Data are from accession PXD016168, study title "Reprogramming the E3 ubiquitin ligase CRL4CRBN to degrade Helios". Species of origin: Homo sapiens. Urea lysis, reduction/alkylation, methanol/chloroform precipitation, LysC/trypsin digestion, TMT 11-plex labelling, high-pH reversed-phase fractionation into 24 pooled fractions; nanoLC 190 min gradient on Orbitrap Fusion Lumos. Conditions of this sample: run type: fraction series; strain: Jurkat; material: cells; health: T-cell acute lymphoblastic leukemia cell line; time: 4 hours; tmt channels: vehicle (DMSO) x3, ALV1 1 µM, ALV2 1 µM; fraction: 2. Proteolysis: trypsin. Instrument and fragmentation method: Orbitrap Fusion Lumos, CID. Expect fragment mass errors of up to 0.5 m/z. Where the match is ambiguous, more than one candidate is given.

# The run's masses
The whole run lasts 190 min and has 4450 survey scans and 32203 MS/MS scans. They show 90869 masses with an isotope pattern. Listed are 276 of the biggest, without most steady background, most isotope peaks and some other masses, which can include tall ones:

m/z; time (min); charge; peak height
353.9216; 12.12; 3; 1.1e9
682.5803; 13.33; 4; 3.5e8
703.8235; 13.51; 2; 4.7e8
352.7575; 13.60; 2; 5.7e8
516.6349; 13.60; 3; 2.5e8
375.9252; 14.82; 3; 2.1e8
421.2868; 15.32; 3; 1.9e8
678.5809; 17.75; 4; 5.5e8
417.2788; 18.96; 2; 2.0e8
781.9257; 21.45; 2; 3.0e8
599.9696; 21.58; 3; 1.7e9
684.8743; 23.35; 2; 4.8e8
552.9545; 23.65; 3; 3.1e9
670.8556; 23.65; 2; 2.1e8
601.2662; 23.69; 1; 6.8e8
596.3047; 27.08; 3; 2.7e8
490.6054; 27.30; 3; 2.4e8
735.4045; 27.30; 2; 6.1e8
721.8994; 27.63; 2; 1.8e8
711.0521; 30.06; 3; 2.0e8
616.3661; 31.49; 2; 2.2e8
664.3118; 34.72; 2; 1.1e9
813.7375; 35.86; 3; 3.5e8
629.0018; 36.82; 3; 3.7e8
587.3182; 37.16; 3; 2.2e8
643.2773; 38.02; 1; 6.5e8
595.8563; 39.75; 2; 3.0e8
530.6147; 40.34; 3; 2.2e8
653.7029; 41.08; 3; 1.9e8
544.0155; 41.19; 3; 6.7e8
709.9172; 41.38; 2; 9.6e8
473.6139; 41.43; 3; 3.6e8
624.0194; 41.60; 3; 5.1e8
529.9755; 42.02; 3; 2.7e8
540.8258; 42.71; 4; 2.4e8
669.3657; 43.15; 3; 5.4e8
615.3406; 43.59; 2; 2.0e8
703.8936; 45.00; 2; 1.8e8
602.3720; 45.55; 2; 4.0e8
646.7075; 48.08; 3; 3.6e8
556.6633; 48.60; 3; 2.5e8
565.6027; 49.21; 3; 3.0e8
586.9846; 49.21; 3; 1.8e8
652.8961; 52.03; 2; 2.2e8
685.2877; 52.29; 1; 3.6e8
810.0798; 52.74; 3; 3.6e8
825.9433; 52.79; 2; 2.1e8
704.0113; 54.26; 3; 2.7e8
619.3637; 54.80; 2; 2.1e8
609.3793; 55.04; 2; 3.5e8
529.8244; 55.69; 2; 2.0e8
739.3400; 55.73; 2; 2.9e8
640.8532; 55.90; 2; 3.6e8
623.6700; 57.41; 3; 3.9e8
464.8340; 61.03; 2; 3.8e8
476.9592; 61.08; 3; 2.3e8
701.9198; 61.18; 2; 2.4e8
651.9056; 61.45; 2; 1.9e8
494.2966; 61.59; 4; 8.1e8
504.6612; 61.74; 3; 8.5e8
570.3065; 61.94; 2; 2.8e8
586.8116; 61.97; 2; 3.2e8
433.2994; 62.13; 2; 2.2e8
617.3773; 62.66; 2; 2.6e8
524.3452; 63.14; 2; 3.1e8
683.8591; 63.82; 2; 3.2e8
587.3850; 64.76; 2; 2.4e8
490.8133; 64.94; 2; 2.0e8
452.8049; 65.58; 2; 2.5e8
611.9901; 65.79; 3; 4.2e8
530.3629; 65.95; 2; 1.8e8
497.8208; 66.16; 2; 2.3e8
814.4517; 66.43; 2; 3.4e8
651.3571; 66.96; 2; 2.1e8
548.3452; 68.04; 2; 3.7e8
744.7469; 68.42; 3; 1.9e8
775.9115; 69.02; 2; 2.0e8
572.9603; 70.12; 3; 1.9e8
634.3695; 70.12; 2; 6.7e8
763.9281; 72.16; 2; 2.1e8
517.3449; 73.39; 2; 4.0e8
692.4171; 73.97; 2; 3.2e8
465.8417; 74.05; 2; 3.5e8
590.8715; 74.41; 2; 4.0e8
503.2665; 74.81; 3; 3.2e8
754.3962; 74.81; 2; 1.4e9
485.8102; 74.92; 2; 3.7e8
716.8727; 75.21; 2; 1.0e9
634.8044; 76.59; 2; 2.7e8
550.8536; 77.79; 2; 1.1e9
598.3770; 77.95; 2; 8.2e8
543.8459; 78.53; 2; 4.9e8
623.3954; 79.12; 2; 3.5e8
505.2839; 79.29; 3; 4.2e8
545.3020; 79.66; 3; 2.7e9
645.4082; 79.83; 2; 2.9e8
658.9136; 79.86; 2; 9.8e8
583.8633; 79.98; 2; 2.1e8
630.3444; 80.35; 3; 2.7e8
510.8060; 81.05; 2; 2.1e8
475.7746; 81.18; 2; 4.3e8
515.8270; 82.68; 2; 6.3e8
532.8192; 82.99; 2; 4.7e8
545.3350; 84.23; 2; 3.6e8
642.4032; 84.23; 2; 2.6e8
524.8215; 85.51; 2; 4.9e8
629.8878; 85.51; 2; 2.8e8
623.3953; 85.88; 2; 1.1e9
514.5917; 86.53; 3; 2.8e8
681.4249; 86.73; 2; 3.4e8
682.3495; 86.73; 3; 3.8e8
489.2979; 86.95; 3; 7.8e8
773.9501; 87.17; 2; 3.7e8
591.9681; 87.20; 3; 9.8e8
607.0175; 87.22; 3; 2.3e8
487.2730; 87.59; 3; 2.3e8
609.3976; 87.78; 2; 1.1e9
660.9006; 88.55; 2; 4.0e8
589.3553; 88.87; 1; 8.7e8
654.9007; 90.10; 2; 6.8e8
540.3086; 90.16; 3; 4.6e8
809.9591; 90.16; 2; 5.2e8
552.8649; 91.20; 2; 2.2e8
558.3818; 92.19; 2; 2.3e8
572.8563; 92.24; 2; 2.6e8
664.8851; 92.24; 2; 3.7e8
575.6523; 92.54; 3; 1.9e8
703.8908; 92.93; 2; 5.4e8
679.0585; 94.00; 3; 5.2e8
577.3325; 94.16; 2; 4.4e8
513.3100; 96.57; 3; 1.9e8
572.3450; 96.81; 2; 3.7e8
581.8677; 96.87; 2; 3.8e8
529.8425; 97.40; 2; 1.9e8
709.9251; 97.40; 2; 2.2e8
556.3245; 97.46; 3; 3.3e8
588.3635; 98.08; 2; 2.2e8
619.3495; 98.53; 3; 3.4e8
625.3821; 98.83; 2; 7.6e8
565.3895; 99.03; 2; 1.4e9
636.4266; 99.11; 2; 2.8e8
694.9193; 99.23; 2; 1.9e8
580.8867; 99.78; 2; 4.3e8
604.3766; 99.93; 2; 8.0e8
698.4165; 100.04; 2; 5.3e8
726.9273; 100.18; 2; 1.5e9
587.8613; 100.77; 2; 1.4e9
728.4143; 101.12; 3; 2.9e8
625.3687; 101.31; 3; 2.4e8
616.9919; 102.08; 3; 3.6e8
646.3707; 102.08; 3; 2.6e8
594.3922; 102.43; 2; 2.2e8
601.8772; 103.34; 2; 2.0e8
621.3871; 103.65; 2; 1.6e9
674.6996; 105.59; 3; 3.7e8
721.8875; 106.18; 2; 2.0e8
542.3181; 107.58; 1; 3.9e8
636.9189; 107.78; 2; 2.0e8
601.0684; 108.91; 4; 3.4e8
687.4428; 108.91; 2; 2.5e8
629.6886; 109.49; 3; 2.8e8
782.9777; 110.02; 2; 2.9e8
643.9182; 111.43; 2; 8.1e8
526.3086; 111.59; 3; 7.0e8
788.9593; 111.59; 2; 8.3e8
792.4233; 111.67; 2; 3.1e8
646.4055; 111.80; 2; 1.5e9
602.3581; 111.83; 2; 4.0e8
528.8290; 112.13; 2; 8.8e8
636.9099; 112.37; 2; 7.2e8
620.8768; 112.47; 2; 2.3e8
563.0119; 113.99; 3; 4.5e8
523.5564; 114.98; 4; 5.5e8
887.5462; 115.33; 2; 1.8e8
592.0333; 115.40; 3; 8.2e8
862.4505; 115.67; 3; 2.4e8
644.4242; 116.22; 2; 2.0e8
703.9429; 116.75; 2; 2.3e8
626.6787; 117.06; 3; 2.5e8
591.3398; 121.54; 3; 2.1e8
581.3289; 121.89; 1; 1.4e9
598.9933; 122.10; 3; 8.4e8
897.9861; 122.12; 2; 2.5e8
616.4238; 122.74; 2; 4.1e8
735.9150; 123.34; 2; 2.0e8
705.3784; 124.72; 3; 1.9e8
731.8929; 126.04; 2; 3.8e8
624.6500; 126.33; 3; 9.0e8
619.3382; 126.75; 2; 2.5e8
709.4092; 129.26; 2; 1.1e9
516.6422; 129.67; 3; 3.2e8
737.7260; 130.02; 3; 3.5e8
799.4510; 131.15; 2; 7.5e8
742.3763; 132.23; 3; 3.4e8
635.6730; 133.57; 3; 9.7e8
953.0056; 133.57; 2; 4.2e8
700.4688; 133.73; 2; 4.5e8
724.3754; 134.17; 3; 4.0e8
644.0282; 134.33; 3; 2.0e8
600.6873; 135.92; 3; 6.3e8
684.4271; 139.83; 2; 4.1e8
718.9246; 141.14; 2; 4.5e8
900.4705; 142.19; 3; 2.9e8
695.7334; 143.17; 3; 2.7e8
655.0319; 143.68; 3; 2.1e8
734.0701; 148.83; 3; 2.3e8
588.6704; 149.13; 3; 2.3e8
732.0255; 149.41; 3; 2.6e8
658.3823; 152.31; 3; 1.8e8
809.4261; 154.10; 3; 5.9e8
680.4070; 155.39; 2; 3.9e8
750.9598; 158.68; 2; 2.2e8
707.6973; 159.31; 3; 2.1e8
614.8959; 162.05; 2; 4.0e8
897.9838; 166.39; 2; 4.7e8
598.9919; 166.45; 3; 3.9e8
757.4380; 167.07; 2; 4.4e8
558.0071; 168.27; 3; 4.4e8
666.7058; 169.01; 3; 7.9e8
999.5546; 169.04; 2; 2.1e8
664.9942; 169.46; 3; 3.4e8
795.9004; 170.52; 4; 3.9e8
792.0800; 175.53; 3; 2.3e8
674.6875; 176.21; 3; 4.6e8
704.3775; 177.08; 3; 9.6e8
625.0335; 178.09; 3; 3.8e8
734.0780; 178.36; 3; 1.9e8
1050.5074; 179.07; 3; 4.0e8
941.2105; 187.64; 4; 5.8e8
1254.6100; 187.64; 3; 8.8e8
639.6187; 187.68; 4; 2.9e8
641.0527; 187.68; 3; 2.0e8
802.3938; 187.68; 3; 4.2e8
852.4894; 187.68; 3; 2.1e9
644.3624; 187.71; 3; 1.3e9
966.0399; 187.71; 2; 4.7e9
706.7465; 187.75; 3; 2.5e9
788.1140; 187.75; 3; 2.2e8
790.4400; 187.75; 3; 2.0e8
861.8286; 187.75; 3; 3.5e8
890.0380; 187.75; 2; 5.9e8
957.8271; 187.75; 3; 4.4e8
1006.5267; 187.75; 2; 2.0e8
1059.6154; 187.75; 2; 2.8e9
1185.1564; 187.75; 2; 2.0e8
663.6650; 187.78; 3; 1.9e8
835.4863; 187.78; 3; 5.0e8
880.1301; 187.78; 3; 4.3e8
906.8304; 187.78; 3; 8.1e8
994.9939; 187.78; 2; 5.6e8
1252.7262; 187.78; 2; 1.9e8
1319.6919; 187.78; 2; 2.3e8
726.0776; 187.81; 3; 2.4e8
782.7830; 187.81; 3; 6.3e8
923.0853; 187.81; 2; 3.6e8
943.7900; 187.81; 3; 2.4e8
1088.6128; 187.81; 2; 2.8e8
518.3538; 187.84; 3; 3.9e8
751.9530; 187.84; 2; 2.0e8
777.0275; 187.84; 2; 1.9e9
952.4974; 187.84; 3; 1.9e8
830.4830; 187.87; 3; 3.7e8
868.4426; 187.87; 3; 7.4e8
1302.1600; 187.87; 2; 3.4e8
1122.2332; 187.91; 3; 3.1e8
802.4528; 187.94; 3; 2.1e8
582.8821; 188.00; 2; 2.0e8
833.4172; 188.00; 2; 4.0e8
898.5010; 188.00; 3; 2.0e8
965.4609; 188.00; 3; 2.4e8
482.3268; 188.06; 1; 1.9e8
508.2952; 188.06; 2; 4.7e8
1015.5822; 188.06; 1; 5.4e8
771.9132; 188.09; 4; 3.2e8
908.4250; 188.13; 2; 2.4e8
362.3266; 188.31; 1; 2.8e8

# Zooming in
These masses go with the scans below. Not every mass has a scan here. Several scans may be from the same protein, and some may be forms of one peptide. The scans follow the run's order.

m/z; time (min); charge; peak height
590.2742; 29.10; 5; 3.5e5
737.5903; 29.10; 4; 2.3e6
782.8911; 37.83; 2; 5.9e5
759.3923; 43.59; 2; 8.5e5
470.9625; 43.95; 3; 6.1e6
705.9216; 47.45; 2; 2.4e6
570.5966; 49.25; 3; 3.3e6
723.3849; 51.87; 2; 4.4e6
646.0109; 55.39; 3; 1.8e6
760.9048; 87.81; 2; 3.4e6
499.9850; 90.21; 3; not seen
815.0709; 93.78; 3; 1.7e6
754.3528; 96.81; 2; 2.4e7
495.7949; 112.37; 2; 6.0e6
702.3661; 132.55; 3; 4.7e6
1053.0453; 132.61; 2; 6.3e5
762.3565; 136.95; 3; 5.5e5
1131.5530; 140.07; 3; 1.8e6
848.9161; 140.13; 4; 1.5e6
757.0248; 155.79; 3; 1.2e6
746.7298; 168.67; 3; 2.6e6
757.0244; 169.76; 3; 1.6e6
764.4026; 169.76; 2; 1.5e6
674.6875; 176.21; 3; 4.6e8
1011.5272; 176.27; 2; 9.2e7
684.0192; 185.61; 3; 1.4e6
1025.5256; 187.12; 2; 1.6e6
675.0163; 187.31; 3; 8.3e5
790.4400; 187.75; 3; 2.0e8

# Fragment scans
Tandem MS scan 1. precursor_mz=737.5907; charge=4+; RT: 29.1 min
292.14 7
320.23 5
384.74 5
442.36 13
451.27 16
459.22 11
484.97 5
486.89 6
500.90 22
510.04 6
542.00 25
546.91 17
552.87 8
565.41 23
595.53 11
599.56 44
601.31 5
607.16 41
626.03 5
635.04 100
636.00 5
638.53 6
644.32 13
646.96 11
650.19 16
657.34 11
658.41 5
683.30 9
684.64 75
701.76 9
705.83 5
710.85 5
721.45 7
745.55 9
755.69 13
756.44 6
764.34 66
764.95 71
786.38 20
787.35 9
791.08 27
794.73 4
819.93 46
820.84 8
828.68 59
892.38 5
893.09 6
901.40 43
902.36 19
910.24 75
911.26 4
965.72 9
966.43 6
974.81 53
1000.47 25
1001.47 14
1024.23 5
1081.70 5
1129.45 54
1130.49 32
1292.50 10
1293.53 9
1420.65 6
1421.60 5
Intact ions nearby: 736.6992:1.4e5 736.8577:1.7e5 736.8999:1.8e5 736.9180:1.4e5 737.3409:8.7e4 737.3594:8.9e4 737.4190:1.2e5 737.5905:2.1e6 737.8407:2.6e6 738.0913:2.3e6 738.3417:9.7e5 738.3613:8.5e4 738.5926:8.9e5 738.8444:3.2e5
Call: [TMT6plex]-DNPTEDVEYQC[Carbamidomethyl]VADNC[Carbamidomethyl]HSHAK[TMT6plex]
Probability correct: 99%
Protein: Platelet endothelial cell adhesion molecule (PECAM1, P16284)
Fragment ions:
- b2, 459.22
- y6++, 484.97
- b7++, 500.90
- y11+++, 510.04
- y7++, 542.00
- y12+++, 552.87
- b8++, 565.41
- y8++, 599.56
- y13+++, 607.16
- y9++, 635.04
- b9++, 646.96
- y14+++, 650.19
- b4, 657.34
- b4 iso1, 658.41
- y15+++, 683.30
- y10++, 684.64
- b10-H2O++, 701.76
- b10++, 710.85
- y16+++, 721.45
- y11++, 764.34
- b5, 786.38
- b5 iso1, 787.35
- b11++, 791.08
- y12++, 828.68
- b6, 901.40
- b6 iso1, 902.36
- y13++, 910.24
- y14++, 974.81
- b7, 1000.47
- b7 iso1, 1001.47
- y15++, 1024.23
- y16++, 1081.70
- b8, 1129.45
- b8 iso1, 1130.49
- b9, 1292.50
- b9 iso1, 1293.53
- b10, 1420.65
- b10 iso1, 1421.60

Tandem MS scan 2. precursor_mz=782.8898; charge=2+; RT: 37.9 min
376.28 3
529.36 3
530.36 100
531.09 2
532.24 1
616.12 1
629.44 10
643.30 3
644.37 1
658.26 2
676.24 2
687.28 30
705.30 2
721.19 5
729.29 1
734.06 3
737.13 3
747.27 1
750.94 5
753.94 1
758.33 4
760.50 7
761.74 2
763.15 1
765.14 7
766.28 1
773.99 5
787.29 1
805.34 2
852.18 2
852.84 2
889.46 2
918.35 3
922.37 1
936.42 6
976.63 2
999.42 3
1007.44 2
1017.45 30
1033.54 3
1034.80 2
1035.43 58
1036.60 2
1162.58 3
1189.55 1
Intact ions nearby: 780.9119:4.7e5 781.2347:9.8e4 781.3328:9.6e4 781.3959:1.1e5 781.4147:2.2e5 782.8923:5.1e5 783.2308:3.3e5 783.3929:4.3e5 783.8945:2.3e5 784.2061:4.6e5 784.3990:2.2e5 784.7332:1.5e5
Call: DTSVEGSEMVPGK[TMT6plex]
Probability correct: 99%
Protein: Regulator of chromosome condensation (RCC1, P18754)
Fragment ions:
- y1, 376.28
- y3, 530.36
- y4, 629.44
- b7, 676.24
- y5, 760.50
- p-H2O++, 773.99
- b8, 805.34
- y6, 889.46
- b9-H2O, 918.35
- b9, 936.42
- b10-H2O, 1017.45
- y8, 1033.54
- b10, 1035.43
- b10 iso1, 1036.60
- y9, 1162.58
- b12, 1189.55

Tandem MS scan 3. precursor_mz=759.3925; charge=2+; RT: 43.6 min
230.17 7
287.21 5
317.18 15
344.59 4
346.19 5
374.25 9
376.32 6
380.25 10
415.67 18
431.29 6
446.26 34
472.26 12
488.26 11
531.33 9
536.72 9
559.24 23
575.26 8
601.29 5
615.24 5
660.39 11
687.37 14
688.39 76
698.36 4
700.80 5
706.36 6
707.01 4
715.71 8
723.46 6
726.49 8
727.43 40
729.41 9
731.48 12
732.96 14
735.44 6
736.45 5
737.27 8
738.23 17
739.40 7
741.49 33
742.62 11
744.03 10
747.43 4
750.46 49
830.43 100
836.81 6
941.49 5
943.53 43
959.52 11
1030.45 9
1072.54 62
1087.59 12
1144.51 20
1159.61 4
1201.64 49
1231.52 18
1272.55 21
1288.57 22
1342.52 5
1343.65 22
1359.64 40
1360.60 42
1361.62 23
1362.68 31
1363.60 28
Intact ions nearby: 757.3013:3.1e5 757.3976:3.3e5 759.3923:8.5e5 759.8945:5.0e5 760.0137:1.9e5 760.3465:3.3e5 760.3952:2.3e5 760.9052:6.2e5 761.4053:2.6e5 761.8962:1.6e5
Call: [TMT6plex]-GSGGAEAALEEAAR
Probability correct: 99%
Protein: Metallo-beta-lactamase domain-containing protein 1 (MBLAC1, A4D2B0)
Fragment ions:
- b1, 287.21
- y3, 317.18
- a2, 346.19
- b2, 374.25
- y7++, 380.25
- y8++, 415.67
- b3, 431.29
- y4, 446.26
- b4, 488.26
- a5, 531.33
- b5, 559.24
- y5, 575.26
- a6, 660.39
- y6 or b6, 688.39
- p-H2O++, 750.46
- y8, 830.43
- y9-H2O, 941.49
- b9, 943.53
- y9, 959.52
- y10, 1030.45
- b10, 1072.54
- y11, 1087.59
- y12, 1144.51
- b11, 1201.64
- y13, 1231.52
- b12, 1272.55
- b13, 1343.65

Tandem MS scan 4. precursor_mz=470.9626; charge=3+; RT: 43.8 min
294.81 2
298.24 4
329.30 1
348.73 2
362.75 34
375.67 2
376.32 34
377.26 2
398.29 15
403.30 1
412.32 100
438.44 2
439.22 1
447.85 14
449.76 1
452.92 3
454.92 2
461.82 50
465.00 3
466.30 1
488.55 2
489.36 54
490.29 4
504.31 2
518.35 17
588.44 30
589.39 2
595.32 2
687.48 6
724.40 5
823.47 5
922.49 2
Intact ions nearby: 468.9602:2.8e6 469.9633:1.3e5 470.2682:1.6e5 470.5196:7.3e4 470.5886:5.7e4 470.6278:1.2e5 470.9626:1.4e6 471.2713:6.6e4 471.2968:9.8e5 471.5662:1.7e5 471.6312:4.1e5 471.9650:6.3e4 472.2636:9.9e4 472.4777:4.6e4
Call: [TMT6plex]-VHEEVVLK[TMT6plex]
Probability correct: 99%
Protein: Pre-mRNA cleavage complex 2 protein Pcf11 (PCF11, O94913)
Fragment ions:
- y3++, 294.81
- b3++, 298.24
- b4++, 362.75
- y1, 376.32
- y1 iso1, 377.26
- b5++, 412.32
- a2, 438.44
- b6-H2O++, 452.92
- b6++, 461.82
- b2, 466.30
- y2, 489.36
- y2 iso1, 490.29
- b7++, 518.35
- y3, 588.44
- y3 iso1, 589.39
- b3, 595.32
- y4, 687.48
- b4, 724.40
- b5, 823.47
- b6, 922.49

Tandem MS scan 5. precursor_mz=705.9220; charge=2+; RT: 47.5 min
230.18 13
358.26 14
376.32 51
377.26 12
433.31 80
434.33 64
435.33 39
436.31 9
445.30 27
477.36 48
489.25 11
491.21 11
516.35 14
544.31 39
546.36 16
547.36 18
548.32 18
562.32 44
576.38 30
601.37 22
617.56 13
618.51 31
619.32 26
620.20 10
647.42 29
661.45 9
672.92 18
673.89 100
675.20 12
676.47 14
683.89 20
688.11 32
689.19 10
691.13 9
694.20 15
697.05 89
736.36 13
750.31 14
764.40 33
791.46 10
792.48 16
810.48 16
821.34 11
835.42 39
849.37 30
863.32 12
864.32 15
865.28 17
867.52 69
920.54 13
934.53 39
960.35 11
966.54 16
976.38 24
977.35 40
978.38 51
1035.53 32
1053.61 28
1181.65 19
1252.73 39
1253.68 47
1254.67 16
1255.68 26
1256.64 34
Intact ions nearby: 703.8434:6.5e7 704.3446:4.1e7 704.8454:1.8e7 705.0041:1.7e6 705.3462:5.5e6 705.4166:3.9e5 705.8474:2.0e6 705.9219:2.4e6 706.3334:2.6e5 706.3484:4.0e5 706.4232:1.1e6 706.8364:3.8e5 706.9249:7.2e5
Call: [TMT6plex]-GASVGYAVTK[TMT6plex]
Probability correct: 99%
Protein: Regulator of chromosome condensation (RCC1, P18754)
Fragment ions:
- b2, 358.26
- y1, 376.32
- y1 iso1, 377.26
- b3, 445.30
- y2, 477.36
- a4, 516.35
- b4, 544.31
- y3, 576.38
- b5, 601.37
- y4, 647.42
- p-H2O++, 697.05
- b6, 764.40
- y5-H2O, 792.48
- y5, 810.48
- b7, 835.42
- y6, 867.52
- b8, 934.53
- y7, 966.54
- b9, 1035.53
- y8, 1053.61

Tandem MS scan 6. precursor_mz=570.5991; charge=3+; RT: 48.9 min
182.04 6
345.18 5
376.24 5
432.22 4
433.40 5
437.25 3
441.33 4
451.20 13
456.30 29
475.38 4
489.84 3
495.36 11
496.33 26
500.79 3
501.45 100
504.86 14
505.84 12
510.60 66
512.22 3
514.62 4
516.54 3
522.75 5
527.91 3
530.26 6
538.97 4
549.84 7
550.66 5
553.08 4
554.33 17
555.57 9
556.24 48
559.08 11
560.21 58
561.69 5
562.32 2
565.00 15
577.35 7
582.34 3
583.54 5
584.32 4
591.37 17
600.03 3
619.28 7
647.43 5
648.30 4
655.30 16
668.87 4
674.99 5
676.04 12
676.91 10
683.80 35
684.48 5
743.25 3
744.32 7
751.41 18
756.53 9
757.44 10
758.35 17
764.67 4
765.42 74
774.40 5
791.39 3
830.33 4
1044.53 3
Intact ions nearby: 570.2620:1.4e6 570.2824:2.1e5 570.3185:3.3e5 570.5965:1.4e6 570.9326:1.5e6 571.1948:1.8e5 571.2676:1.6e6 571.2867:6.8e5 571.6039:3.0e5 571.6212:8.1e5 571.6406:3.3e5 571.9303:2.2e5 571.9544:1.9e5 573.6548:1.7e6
Call: no reliable match

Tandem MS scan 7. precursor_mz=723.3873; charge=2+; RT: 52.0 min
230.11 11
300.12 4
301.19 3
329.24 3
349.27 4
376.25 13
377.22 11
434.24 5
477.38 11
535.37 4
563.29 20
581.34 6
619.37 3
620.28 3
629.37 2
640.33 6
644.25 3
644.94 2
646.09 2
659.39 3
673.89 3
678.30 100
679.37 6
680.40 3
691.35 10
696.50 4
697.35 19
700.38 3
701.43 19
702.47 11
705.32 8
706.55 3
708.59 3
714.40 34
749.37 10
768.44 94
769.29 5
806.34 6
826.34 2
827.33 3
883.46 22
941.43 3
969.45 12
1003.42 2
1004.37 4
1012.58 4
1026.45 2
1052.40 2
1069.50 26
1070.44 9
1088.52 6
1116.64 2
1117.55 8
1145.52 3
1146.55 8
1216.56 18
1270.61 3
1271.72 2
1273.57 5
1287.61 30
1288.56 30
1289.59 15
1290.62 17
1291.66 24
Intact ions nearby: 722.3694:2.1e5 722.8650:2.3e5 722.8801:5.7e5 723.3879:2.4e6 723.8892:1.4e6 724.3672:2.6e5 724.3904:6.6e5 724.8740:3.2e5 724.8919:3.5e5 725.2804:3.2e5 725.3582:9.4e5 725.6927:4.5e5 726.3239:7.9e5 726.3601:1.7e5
Call: [TMT6plex]-FGEDAGYTK[TMT6plex]
Probability correct: 99%
Protein: Ubiquitin thioesterase OTU1 (YOD1, Q5VVQ6)
Fragment ions:
- y1, 376.25
- b1, 377.22
- b2, 434.24
- y2, 477.38
- b3, 563.29
- y3, 640.33
- b4, 678.30
- y4, 697.35
- p-H2O++, 714.40
- b5, 749.37
- y5, 768.44
- y5 iso1, 769.29
- b6, 806.34
- y6, 883.46
- a7, 941.43
- b7, 969.45
- y7, 1012.58
- y8, 1069.50

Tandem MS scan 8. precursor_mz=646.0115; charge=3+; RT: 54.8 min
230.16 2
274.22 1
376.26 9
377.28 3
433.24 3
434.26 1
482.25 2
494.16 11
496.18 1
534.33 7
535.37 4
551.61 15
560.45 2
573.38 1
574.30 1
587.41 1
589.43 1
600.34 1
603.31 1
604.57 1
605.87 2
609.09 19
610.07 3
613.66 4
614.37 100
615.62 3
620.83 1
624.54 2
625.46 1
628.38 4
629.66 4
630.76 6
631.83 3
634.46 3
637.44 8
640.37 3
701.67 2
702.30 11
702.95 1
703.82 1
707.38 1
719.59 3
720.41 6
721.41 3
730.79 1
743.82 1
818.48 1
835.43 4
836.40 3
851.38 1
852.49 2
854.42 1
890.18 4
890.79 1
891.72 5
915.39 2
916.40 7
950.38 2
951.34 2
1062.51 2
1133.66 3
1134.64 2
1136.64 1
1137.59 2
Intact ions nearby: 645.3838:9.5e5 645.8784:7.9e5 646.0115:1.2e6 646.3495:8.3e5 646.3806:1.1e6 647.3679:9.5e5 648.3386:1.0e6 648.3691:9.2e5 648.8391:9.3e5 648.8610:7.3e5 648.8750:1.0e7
Call: [TMT6plex]-RLPQFDDDADTGK[TMT6plex]
Probability correct: 99%
Protein: Zinc finger HIT domain-containing protein 1 (ZNHIT1, O43257)
Fragment ions:
- y1, 376.26
- y1 iso1, 377.28
- y2, 433.24
- b6++, 494.16
- y3, 534.33
- b7++, 551.61
- b8++, 609.09
- b10++ or y5-H2O, 702.30
- y11++, 719.59
- y5, 720.41
- y5 iso1, 721.41
- y6, 835.43
- y7, 950.38

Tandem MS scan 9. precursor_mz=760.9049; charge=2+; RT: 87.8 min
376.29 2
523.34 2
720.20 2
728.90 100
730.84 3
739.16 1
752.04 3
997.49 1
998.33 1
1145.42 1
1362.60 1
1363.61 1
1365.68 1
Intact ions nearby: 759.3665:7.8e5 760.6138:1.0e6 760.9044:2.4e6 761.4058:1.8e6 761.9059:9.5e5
Call: [TMT6plex]-FM[Oxidation]C[Carbamidomethyl]NTVFK[TMT6plex]
Probability correct: 90%
Protein: Phosphatidylinositol 4-phosphate 5-kinase type-1 alpha (PIP5K1A, Q99755) (or a close relative)
Fragment ions:
- y1, 376.29
- y2, 523.34
- p-H2O++, 752.04
- b7, 1145.42

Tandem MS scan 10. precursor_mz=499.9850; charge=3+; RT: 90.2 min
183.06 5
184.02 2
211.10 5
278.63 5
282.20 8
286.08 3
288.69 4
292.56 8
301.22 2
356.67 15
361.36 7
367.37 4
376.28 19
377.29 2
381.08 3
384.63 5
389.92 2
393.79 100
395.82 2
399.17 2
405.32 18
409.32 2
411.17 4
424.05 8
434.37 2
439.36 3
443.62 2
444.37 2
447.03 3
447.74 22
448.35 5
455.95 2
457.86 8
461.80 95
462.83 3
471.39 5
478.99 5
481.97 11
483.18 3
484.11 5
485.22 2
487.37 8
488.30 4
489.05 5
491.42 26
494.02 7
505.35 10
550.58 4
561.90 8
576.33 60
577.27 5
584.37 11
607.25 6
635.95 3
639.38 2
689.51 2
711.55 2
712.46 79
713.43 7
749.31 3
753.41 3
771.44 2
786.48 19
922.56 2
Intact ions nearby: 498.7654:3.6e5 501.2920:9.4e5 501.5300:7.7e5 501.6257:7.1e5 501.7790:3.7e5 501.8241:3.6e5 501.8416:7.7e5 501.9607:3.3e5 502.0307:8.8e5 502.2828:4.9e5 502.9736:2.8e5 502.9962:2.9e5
Call: [TMT6plex]-QLIQPIAEK[TMT6plex]
Probability correct: 99%
Protein: Nucleoredoxin (NXN, Q6DKJ4)
Fragment ions:
- y3++, 288.69
- b4++, 356.67
- y1, 376.28
- y1 iso1, 377.29
- y5++, 393.79
- b5++, 405.32
- y6++, 457.86
- b6++, 461.80
- b2, 471.39
- y2-H2O, 487.37
- y2, 505.35
- b8++ or y8-H2O++, 561.90
- y3, 576.33
- y3 iso1, 577.27
- b3, 584.37
- y4, 689.51
- b4, 712.46
- b4 iso1, 713.43
- y5, 786.48
- b6, 922.56

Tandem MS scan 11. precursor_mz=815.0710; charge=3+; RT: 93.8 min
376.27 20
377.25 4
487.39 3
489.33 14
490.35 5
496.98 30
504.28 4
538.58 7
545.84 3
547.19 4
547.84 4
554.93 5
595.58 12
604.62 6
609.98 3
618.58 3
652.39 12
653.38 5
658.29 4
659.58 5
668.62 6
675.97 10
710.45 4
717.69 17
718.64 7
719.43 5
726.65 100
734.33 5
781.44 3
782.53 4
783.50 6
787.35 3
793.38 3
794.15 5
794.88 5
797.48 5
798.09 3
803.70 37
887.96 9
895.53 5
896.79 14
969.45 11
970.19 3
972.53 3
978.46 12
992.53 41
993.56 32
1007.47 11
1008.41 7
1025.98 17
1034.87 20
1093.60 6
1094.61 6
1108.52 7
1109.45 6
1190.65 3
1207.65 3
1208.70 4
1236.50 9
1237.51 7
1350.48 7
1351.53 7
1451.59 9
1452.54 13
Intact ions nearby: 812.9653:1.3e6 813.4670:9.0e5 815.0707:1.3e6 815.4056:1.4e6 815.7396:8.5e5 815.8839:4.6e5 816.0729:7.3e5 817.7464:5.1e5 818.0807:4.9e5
Call: [TMT6plex]-AC[Carbamidomethyl]TGDSWTQNTPNEYIK[TMT6plex]
Probability correct: 99%
Protein: Microtubule cross-linking factor 2 (MTCL2, O94964)
Fragment ions:
- y1, 376.27
- y1 iso1, 377.25
- y2, 489.33
- y2 iso1, 490.35
- y6++, 496.98
- b8-H2O++, 545.84
- y8-H2O++, 595.58
- y3, 652.39
- y3 iso1, 653.38
- b10++, 675.97
- b11-H2O++ or b11-NH3++, 717.69
- b11++, 726.65
- b5, 734.33
- y4, 781.44
- a6, 793.38
- y5, 895.53
- b14++, 896.79
- y6, 992.53
- y6 iso1, 993.56
- b7, 1007.47
- b7 iso1, 1008.41
- b16++, 1034.87
- y7, 1093.60
- b8, 1108.52
- y8, 1207.65
- b9, 1236.50
- b9 iso1, 1237.51
- b10, 1350.48
- b10 iso1, 1351.53
- b11, 1451.59

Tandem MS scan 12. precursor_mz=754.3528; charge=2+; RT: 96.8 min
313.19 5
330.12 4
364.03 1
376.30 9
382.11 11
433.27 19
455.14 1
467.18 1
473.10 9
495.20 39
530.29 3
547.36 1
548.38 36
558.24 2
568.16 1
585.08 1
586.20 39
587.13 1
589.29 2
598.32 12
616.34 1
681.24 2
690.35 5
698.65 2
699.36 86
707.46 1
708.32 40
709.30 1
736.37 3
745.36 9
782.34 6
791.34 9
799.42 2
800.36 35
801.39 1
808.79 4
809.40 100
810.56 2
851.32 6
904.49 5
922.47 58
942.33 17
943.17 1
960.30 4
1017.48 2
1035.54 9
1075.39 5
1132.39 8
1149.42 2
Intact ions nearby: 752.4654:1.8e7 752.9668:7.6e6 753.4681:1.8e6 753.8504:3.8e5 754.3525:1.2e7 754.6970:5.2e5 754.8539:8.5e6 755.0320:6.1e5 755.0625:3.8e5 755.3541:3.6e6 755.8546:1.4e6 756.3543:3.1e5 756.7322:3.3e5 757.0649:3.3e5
Call: unidentified

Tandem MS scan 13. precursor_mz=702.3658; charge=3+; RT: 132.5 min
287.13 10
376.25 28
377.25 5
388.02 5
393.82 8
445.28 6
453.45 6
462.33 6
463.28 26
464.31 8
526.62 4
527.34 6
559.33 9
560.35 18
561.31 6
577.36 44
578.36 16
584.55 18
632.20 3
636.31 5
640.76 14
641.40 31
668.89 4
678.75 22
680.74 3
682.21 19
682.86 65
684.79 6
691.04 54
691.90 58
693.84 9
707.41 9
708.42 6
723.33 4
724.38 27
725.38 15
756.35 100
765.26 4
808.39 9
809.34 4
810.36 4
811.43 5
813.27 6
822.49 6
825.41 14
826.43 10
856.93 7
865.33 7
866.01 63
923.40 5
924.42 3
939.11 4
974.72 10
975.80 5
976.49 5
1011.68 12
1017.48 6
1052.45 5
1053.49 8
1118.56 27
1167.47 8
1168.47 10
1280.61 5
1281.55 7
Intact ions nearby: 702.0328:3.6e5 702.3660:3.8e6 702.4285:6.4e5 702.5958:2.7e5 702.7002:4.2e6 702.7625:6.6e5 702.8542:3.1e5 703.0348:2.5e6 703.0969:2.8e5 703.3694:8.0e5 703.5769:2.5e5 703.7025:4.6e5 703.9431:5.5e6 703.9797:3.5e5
Call: [TMT6plex]-DYQSSLEDLTFNSK[TMT6plex]
Probability correct: 99%
Protein: Pre-mRNA cleavage complex 2 protein Pcf11 (PCF11, O94913)
Fragment ions:
- y1, 376.25
- y1 iso1, 377.25
- y2-H2O, 445.28
- y2, 463.28
- y2 iso1, 464.31
- y3-H2O, 559.33
- y3-NH3, 560.35
- y3-NH3 iso1, 561.31
- y3, 577.36
- y3 iso1, 578.36
- b8++, 584.55
- b3, 636.31
- b9++, 640.76
- b10-H2O++, 682.21
- b10++, 691.04
- y10++, 691.90
- y4-NH3, 707.41
- b4, 723.33
- y4, 724.38
- y4 iso1, 725.38
- b11-H2O++, 756.35
- y5-NH3, 808.39
- y5-NH3 iso1, 809.34
- b5, 810.36
- y5, 825.41
- b13++, 865.33
- b6, 923.40
- b6 iso1, 924.42
- b7, 1052.45
- y7, 1053.49
- b8, 1167.47
- b9, 1280.61

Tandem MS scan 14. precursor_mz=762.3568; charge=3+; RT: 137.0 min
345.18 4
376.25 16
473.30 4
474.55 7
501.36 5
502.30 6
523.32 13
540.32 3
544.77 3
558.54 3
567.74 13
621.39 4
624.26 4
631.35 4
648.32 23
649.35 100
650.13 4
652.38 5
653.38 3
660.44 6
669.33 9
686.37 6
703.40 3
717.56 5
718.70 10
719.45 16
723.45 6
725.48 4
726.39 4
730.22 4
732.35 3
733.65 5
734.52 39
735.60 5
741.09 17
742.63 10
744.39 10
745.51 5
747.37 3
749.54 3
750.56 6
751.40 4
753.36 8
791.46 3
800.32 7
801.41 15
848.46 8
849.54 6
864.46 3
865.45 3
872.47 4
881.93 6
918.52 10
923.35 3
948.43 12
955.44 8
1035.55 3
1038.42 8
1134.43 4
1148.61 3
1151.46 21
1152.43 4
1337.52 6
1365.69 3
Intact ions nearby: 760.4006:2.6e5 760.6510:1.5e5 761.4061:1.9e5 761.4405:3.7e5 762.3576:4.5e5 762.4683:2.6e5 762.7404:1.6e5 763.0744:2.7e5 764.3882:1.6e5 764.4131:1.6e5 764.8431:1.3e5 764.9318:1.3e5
Call: [TMT6plex]-EFGSADSDLWM[Oxidation]DYM[Oxidation]K[TMT6plex]
Probability correct: 99%
Protein: U3 small nucleolar RNA-associated protein 6 homolog (UTP6, Q9NYH9)
Fragment ions:
- y1, 376.25
- y2, 523.32
- y6++ or b9-H2O++, 567.74
- y7++, 624.26
- b10++ or y3-NH3, 669.33
- y3, 686.37
- b5-H2O, 703.40
- y9++, 725.48
- b11++, 742.63
- b12++, 800.32
- y4, 801.41
- b7, 923.35
- y5, 948.43
- b8, 1038.42
- y6, 1134.43
- b9, 1151.46
- b9 iso1, 1152.43
- b10, 1337.52

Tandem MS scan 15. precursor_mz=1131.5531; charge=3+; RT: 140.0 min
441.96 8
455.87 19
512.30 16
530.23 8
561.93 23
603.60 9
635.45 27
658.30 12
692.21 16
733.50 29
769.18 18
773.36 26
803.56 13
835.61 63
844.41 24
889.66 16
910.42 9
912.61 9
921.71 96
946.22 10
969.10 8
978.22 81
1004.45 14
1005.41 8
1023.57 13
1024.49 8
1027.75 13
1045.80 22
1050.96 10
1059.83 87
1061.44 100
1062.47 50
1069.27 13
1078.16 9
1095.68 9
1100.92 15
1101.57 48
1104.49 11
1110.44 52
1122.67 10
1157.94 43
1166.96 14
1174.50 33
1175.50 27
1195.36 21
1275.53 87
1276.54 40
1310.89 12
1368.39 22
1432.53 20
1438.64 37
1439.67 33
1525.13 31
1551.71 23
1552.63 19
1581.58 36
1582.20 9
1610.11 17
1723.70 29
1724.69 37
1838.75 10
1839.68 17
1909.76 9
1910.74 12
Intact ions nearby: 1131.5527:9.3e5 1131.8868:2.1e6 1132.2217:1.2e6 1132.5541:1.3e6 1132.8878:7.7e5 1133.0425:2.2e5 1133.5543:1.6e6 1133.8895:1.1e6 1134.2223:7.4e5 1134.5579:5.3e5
Call: [TMT6plex]-VASGNDHLVM[Oxidation]LTADGDLYTLGC[Carbamidomethyl]GEQGQLGR
Probability correct: 99%
Protein: Regulator of chromosome condensation (RCC1, P18754)
Fragment ions:
- b7++, 455.87
- y5-H2O or b8++, 512.30
- y5, 530.23
- b9++, 561.93
- b10++, 635.45
- y6 or b5, 658.30
- b6, 773.36
- b14++, 835.61
- y8, 844.41
- b7, 910.42
- b16-H2O++ or y25+++, 912.61
- b16++, 921.71
- b17-H2O++, 969.10
- b17++, 978.22
- y9, 1004.45
- y9 iso1, 1005.41
- b8, 1023.57
- b8 iso1, 1024.49
- b18-NH3++ or b18-H2O++, 1050.96
- b18++, 1059.83
- y10, 1061.44
- b19-H2O++, 1100.92
- b9-H2O, 1104.49
- b19++, 1110.44
- b9, 1122.67
- b20++, 1166.96
- y11, 1174.50
- y11 iso1, 1175.50
- b21++, 1195.36
- y12, 1275.53
- y12 iso1, 1276.54
- y24++, 1310.89
- y25++ or b24++, 1368.39
- b25++, 1432.53
- y13, 1438.64
- y13 iso1, 1439.67
- b27++, 1525.13
- y14, 1551.71
- y14 iso1, 1552.63
- b28++, 1581.58
- b29++, 1610.11
- y16, 1723.70
- y16 iso1, 1724.69
- y17, 1838.75
- y18, 1909.76
- y18 iso1, 1910.74

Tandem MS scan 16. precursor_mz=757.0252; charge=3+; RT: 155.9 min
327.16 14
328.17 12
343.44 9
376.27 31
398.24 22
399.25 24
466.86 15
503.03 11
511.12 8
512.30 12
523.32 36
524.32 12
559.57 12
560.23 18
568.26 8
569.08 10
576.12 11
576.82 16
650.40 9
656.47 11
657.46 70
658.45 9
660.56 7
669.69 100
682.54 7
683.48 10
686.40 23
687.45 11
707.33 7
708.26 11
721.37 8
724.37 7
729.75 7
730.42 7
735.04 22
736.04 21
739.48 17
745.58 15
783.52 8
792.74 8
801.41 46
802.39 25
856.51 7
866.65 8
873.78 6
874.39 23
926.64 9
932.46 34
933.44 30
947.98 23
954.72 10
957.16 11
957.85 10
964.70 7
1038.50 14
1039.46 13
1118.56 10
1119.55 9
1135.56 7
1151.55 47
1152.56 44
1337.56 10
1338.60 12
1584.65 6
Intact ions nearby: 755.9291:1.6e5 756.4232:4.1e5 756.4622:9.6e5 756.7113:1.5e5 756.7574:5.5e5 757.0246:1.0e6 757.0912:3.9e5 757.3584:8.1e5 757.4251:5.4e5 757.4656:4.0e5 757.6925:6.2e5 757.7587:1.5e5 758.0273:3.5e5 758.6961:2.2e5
Relative to scan 14, this peptide measures about 15.99 Da lighter. The peaks in common include that scan's b8, b9, b10, y1, y2, y3 and y4. Moved by the same mass, divided by the ion's charge: that scan's b11++ to 735.04, b12++ to 792.74, y5 to 932.46, y6 to 1118.56.
Call: [TMT6plex]-EFGSADSDLWMDYM[Oxidation]K[TMT6plex]
Probability correct: 99%
Protein: U3 small nucleolar RNA-associated protein 6 homolog (UTP6, Q9NYH9)
Fragment ions:
- y1, 376.27
- y5++, 466.86
- y2, 523.32
- y2 iso1, 524.32
- b4, 650.40
- b10-H2O++, 660.56
- b10++, 669.69
- y3, 686.40
- y3 iso1, 687.45
- b5, 721.37
- b11++, 735.04
- b12++, 792.74
- y4, 801.41
- y4 iso1, 802.39
- y5, 932.46
- b8, 1038.50
- y6, 1118.56
- y6 iso1, 1119.55
- b9, 1151.55
- b10, 1337.56

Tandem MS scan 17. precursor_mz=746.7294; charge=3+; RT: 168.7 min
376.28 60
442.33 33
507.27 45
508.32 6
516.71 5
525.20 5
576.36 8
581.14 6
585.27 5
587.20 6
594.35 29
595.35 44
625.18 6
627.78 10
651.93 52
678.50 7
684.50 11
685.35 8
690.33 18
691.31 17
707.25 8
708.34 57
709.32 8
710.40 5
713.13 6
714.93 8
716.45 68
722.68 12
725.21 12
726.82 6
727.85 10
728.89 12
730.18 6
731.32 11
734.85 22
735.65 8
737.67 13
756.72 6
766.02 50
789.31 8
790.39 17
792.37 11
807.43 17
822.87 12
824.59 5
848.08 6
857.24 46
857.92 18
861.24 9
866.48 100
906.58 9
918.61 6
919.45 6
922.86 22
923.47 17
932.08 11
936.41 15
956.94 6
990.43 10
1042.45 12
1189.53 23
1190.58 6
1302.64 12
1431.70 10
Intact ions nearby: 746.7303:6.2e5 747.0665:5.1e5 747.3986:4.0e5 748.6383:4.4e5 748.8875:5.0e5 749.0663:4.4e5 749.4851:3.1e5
Call: [TMT6plex]-VLPSEGDDFLEVNSMK[TMT6plex]
Probability correct: 99%
Protein: Microtubule cross-linking factor 2 (MTCL2, O94964)
Fragment ions:
- y1, 376.28
- b2, 442.33
- y2, 507.27
- y2 iso1, 508.32
- y7++, 525.20
- y3-H2O, 576.36
- y3, 594.35
- b9++, 595.35
- b10++, 651.93
- y4-H2O, 690.33
- b11-H2O++, 707.25
- y4, 708.34
- y4 iso1, 709.32
- b11++, 716.45
- b12++, 766.02
- y5-NH3, 790.39
- y5, 807.43
- b13++, 822.87
- b14-H2O++ or b14-NH3++, 857.92
- b14++, 866.48
- y6-NH3, 919.45
- b15-H2O++, 922.86
- b15++, 932.08
- y6, 936.41
- b8, 1042.45
- b9, 1189.53
- b9 iso1, 1190.58
- b10, 1302.64
- b11, 1431.70

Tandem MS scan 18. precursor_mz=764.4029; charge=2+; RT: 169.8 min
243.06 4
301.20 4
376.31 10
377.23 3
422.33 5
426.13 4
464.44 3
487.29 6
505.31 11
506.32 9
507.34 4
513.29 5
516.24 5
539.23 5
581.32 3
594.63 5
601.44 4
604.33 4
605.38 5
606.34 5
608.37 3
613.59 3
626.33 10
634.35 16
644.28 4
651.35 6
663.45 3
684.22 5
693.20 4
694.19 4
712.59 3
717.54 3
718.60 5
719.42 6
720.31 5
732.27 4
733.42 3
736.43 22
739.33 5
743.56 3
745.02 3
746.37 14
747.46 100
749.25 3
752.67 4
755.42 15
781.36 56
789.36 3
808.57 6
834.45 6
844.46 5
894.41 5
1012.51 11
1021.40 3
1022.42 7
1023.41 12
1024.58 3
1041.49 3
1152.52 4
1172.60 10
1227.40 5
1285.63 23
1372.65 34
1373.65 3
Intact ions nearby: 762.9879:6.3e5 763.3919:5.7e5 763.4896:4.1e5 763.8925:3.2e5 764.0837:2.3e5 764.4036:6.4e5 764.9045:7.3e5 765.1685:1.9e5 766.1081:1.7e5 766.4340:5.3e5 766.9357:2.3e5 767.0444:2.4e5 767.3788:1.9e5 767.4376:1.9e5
Call: [TMT6plex]-AWFLPPAC[Carbamidomethyl]LSH
Probability correct: 99%
Protein: Constitutive coactivator of PPAR-gamma-like protein 2 (FAM120C, Q9NX05)
Fragment ions:
- y2, 243.06
- b1, 301.20
- b2, 487.29
- y4, 516.24
- b3, 634.35
- y6, 684.22
- a4, 719.42
- b4, 747.46
- p-H2O++, 755.42
- y7, 781.36
- b5, 844.46
- y8, 894.41
- b7, 1012.51
- y9-H2O, 1023.41
- y9-H2O iso1, 1024.58
- y9, 1041.49
- b8, 1172.60
- b9, 1285.63
- b10, 1372.65
- b10 iso1, 1373.65

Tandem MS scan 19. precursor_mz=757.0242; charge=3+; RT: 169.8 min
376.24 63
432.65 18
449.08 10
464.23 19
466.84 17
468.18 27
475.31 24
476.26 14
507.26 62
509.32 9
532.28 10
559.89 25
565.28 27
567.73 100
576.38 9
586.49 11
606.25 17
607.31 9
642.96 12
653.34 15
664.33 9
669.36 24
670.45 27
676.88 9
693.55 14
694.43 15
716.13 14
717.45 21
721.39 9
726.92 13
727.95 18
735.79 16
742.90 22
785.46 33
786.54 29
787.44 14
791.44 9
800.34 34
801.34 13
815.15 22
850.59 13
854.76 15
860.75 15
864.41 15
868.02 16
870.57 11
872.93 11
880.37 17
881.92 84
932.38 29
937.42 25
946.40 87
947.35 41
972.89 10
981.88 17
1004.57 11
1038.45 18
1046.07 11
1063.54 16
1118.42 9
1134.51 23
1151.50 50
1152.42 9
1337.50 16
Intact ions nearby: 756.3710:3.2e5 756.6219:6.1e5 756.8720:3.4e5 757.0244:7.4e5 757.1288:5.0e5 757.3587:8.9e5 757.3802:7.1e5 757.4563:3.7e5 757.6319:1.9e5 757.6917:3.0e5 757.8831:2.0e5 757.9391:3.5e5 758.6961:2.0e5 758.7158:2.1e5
Same precursor as scan 16, but 14 min later. A modification may sit on another residue here, which would move the fragments between the two sites. The peaks in common include scan 16's b8, b9, b10, b10++, y1, y5, y5++ and y6.
Call: [TMT6plex]-EFGSADSDLWM[Oxidation]DYMK[TMT6plex]
Probability correct: 99%
Protein: U3 small nucleolar RNA-associated protein 6 homolog (UTP6, Q9NYH9)
Fragment ions:
- y1, 376.24
- y5++, 466.84
- y2, 507.26
- y6++, 559.89
- b9++, 576.38
- y3-NH3, 653.34
- b10++, 669.36
- y3, 670.45
- y9++, 717.45
- b5, 721.39
- b11++, 742.90
- y4, 785.46
- b12-H2O++, 791.44
- b12++, 800.34
- b13++, 881.92
- y5, 932.38
- b8, 1038.45
- y6, 1118.42
- b9, 1151.50
- b9 iso1, 1152.42
- b10, 1337.50

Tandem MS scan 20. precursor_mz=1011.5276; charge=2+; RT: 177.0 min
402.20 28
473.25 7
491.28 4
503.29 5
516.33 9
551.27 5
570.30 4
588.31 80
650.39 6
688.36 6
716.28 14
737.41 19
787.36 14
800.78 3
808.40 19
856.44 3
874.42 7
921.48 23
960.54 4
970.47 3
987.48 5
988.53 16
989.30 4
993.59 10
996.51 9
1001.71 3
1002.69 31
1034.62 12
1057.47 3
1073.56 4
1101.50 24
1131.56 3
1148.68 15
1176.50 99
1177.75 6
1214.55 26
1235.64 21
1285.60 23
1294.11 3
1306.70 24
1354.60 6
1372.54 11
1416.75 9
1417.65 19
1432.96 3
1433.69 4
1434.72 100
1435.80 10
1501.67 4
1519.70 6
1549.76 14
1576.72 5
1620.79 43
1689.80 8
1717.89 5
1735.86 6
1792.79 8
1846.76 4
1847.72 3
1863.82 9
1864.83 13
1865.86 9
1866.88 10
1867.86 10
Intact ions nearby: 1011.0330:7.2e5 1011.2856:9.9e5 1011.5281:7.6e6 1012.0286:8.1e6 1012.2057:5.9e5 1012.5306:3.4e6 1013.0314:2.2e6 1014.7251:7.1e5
Call: [TMT6plex]-GDADQASNILASFGLSAR
Probability correct: 99%
Protein: Matrin-3 (MATR3, P43243)
Fragment ions:
- b2, 402.20
- b3, 473.25
- y5, 503.29
- b4-H2O, 570.30
- b4, 588.31
- y6, 650.39
- a5, 688.36
- b5, 716.28
- y7, 737.41
- b6, 787.36
- y8, 808.40
- b7-H2O, 856.44
- b7, 874.42
- y9, 921.48
- a8, 960.54
- b8-H2O, 970.47
- b8, 988.53
- p-H2O++, 1002.69
- y10, 1034.62
- a9, 1073.56
- b9, 1101.50
- y11-NH3, 1131.56
- y11, 1148.68
- b10, 1214.55
- y12, 1235.64
- b11, 1285.60
- y13, 1306.70
- b12-H2O, 1354.60
- b12, 1372.54
- y14-H2O, 1416.75
- y14-NH3, 1417.65
- y14, 1434.72
- y14 iso1, 1435.80
- b13-H2O, 1501.67
- b13, 1519.70
- y15, 1549.76
- b14, 1576.72
- y16, 1620.79
- b15, 1689.80
- y17-H2O, 1717.89
- y17, 1735.86

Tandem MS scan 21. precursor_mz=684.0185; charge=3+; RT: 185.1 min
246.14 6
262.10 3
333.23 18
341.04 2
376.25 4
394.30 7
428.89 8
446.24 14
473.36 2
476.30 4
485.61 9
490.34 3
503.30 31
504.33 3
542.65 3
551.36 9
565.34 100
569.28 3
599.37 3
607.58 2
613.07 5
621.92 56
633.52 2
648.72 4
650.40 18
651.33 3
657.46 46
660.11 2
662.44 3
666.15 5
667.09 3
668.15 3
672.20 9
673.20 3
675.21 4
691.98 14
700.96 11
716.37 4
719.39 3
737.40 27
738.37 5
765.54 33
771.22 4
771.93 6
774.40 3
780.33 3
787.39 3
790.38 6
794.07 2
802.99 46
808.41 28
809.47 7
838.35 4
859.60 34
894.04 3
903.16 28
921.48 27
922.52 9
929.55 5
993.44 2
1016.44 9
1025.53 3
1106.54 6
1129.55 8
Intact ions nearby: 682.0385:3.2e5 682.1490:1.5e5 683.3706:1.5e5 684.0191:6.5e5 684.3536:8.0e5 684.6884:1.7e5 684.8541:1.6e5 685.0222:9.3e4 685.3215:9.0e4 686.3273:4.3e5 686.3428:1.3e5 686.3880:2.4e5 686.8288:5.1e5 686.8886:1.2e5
Compared with scan 20, this peptide measures about 27.99 Da heavier. Shared peaks include scan 20's b3, b5, b6, y5, y6, y7, y8 and y9. Moved by the same mass: scan 20's b8 to 1016.44, b9 to 1129.55.
Call: [TMT6plex]-GDADQAS[Formyl]NILASFGLSAR
Probability correct: 90%
Protein: Matrin-3 (MATR3, P43243)
Fragment ions:
- y2, 246.14
- y3, 333.23
- y4, 446.24
- b3, 473.36
- y5, 503.30
- y5 iso1, 504.33
- b9++, 565.34
- b10++, 621.92
- y6, 650.40
- y6 iso1, 651.33
- b11++, 657.46
- b12-H2O++, 691.98
- b12++, 700.96
- b5, 716.37
- y7-H2O, 719.39
- y7, 737.40
- y7 iso1, 738.37
- b13-H2O++, 765.54
- b13++, 774.40
- b6, 787.39
- y8-H2O, 790.38
- b14++, 802.99
- y8, 808.41
- y8 iso1, 809.47
- b15++, 859.60
- b16++, 903.16
- y9, 921.48
- y9 iso1, 922.52
- b8, 1016.44
- b9, 1129.55

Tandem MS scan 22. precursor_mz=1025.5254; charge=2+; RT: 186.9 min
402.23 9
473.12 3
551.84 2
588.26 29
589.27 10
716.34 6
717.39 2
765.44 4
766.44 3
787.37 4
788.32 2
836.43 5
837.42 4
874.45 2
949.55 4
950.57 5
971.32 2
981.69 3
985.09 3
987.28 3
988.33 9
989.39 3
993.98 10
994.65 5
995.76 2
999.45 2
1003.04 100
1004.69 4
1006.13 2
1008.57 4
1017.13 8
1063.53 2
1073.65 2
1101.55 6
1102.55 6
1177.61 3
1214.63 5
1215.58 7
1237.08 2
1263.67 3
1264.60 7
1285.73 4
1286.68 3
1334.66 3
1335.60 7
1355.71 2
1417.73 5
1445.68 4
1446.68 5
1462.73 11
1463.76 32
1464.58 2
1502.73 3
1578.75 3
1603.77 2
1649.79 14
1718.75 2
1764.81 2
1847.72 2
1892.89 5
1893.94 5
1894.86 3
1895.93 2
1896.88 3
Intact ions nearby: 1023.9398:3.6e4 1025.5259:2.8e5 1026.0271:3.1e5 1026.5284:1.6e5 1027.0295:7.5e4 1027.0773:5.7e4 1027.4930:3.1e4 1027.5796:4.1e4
Same neutral mass as scan 21, in a different charge state, but 2 min later. A modification may sit on another residue here, which would move the fragments between the two sites. The peaks in common include that scan's b3, b5 and b6.
Call: [TMT6plex]-GDADQASNILASFGLS[Formyl]AR
Probability correct: 70%
Next best: [TMT6plex]-GDADQASNILAS[Formyl]FGLSAR 10%
Positional isomers that this scan does not fully resolve.
Protein: Matrin-3 (MATR3, P43243), if the peptide is right
Fragment ions for the leading candidate:
- b2, 402.23
- b3, 473.12
- b4, 588.26
- b4 iso1, 589.27
- b5, 716.34
- b5 iso1, 717.39
- y7, 765.44
- b6, 787.37
- y8, 836.43
- b7, 874.45
- y9, 949.55
- b8-NH3, 971.32
- b8, 988.33
- b8 iso1, 989.39
- b9, 1101.55
- b10, 1214.63
- y12, 1263.67
- b11, 1285.73
- b11 iso1, 1286.68
- y13, 1334.66
- b12-NH3, 1355.71
- y14-NH3, 1445.68
- y14-NH3 iso1, 1446.68
- y14, 1462.73
- b13-NH3, 1502.73

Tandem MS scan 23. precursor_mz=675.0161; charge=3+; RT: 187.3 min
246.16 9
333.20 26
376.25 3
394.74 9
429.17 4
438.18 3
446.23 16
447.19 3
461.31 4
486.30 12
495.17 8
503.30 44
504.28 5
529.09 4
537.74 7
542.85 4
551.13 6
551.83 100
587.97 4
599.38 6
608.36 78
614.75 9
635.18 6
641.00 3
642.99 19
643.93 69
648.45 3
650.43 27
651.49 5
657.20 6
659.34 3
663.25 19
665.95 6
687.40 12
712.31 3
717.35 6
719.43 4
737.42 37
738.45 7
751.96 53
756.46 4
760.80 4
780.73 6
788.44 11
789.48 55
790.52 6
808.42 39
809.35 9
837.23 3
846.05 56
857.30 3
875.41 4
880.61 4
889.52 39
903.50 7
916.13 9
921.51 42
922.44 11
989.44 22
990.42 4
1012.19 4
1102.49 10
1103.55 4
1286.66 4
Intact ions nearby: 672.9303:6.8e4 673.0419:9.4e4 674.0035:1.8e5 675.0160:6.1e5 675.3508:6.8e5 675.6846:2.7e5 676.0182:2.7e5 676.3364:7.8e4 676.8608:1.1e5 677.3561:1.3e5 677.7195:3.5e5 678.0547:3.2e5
Against scan 20, the neutral mass is about 0.99 Da heavier. Shared peaks include that scan's y5, y6, y7, y8 and y9.
Call: [TMT6plex]-GDADQ[Deamidated]ASNILASFGLSAR
Probability correct: 95%
Protein: Matrin-3 (MATR3, P43243)
Fragment ions:
- y2, 246.16
- y3, 333.20
- b6++, 394.74
- y4, 446.23
- y4 iso1, 447.19
- y9++, 461.31
- y5-NH3, 486.30
- y5, 503.30
- y5 iso1, 504.28
- b9-H2O++, 542.85
- b9++, 551.83
- b10-H2O++, 599.38
- b10++, 608.36
- b11++, 643.93
- y6, 650.43
- y6 iso1, 651.49
- b12++, 687.40
- b5, 717.35
- y7-H2O, 719.43
- y7, 737.42
- y7 iso1, 738.45
- b13-H2O++, 751.96
- b13++, 760.80
- b6, 788.44
- b14++, 789.48
- y8, 808.42
- y8 iso1, 809.35
- b15++, 846.05
- b7-H2O, 857.30
- b7, 875.41
- b16-H2O++, 880.61
- b16++, 889.52
- y9-H2O, 903.50
- b17-H2O++, 916.13
- y9, 921.51
- y9 iso1, 922.44
- b8, 989.44
- b8 iso1, 990.42
- b9, 1102.49
- b9 iso1, 1103.55
- b11, 1286.66

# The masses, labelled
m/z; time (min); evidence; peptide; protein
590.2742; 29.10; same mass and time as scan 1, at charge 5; [TMT6plex]-DNPTEDVEYQC[Carbamidomethyl]VADNC[Carbamidomethyl]HSHAK[TMT6plex]; PECAM1
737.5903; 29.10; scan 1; [TMT6plex]-DNPTEDVEYQC[Carbamidomethyl]VADNC[Carbamidomethyl]HSHAK[TMT6plex]; PECAM1
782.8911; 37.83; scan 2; DTSVEGSEMVPGK[TMT6plex]; RCC1
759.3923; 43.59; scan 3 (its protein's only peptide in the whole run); [TMT6plex]-GSGGAEAALEEAAR; MBLAC1 (rests on one peptide)
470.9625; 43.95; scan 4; [TMT6plex]-VHEEVVLK[TMT6plex]; PCF11
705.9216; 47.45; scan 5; [TMT6plex]-GASVGYAVTK[TMT6plex]; RCC1
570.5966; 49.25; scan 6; no label; -
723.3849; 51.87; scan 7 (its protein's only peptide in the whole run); [TMT6plex]-FGEDAGYTK[TMT6plex]; YOD1 (rests on one peptide)
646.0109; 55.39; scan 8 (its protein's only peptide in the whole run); [TMT6plex]-RLPQFDDDADTGK[TMT6plex]; ZNHIT1 (rests on one peptide)
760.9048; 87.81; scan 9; [TMT6plex]-FM[Oxidation]C[Carbamidomethyl]NTVFK[TMT6plex]; PIP5K1A (or a close relative)
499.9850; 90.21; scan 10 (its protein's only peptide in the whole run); [TMT6plex]-QLIQPIAEK[TMT6plex]; NXN (rests on one peptide)
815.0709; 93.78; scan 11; [TMT6plex]-AC[Carbamidomethyl]TGDSWTQNTPNEYIK[TMT6plex]; MTCL2
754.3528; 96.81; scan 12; no label; -
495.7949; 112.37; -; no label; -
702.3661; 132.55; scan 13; [TMT6plex]-DYQSSLEDLTFNSK[TMT6plex]; PCF11
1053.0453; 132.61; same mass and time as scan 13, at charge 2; [TMT6plex]-DYQSSLEDLTFNSK[TMT6plex]; PCF11
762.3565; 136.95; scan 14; [TMT6plex]-EFGSADSDLWM[Oxidation]DYM[Oxidation]K[TMT6plex]; UTP6
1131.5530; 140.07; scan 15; [TMT6plex]-VASGNDHLVM[Oxidation]LTADGDLYTLGC[Carbamidomethyl]GEQGQLGR; RCC1
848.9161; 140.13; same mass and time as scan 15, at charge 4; [TMT6plex]-VASGNDHLVM[Oxidation]LTADGDLYTLGC[Carbamidomethyl]GEQGQLGR; RCC1
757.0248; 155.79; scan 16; [TMT6plex]-EFGSADSDLWMDYM[Oxidation]K[TMT6plex]; UTP6
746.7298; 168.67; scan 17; [TMT6plex]-VLPSEGDDFLEVNSMK[TMT6plex]; MTCL2
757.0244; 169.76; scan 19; [TMT6plex]-EFGSADSDLWM[Oxidation]DYMK[TMT6plex]; UTP6
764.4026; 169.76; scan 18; [TMT6plex]-AWFLPPAC[Carbamidomethyl]LSH; FAM120C
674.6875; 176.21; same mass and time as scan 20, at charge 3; [TMT6plex]-GDADQASNILASFGLSAR; MATR3
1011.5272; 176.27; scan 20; [TMT6plex]-GDADQASNILASFGLSAR; MATR3
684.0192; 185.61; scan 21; [TMT6plex]-GDADQAS[Formyl]NILASFGLSAR; MATR3
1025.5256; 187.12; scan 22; [TMT6plex]-GDADQASNILASFGLS[Formyl]AR (uncertain); MATR3, if the peptide is right
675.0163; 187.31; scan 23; [TMT6plex]-GDADQ[Deamidated]ASNILASFGLSAR; MATR3
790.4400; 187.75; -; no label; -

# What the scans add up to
- Scans 2, 5 and 15: 3 peptides of Regulator of chromosome condensation (RCC1, P18754). These scans cover residues 102-114, 177-206 and 353-362 of its 421 residues.
- Scans 4 and 13: 2 peptides of Pre-mRNA cleavage complex 2 protein Pcf11 (PCF11, O94913). These scans cover residues 21-34 and 1412-1419 of its 1555 residues.
- Scans 11 and 17: 2 peptides of Microtubule cross-linking factor 2 (MTCL2, O94964). These scans cover residues 928-943 and 963-979 of its 1661 residues.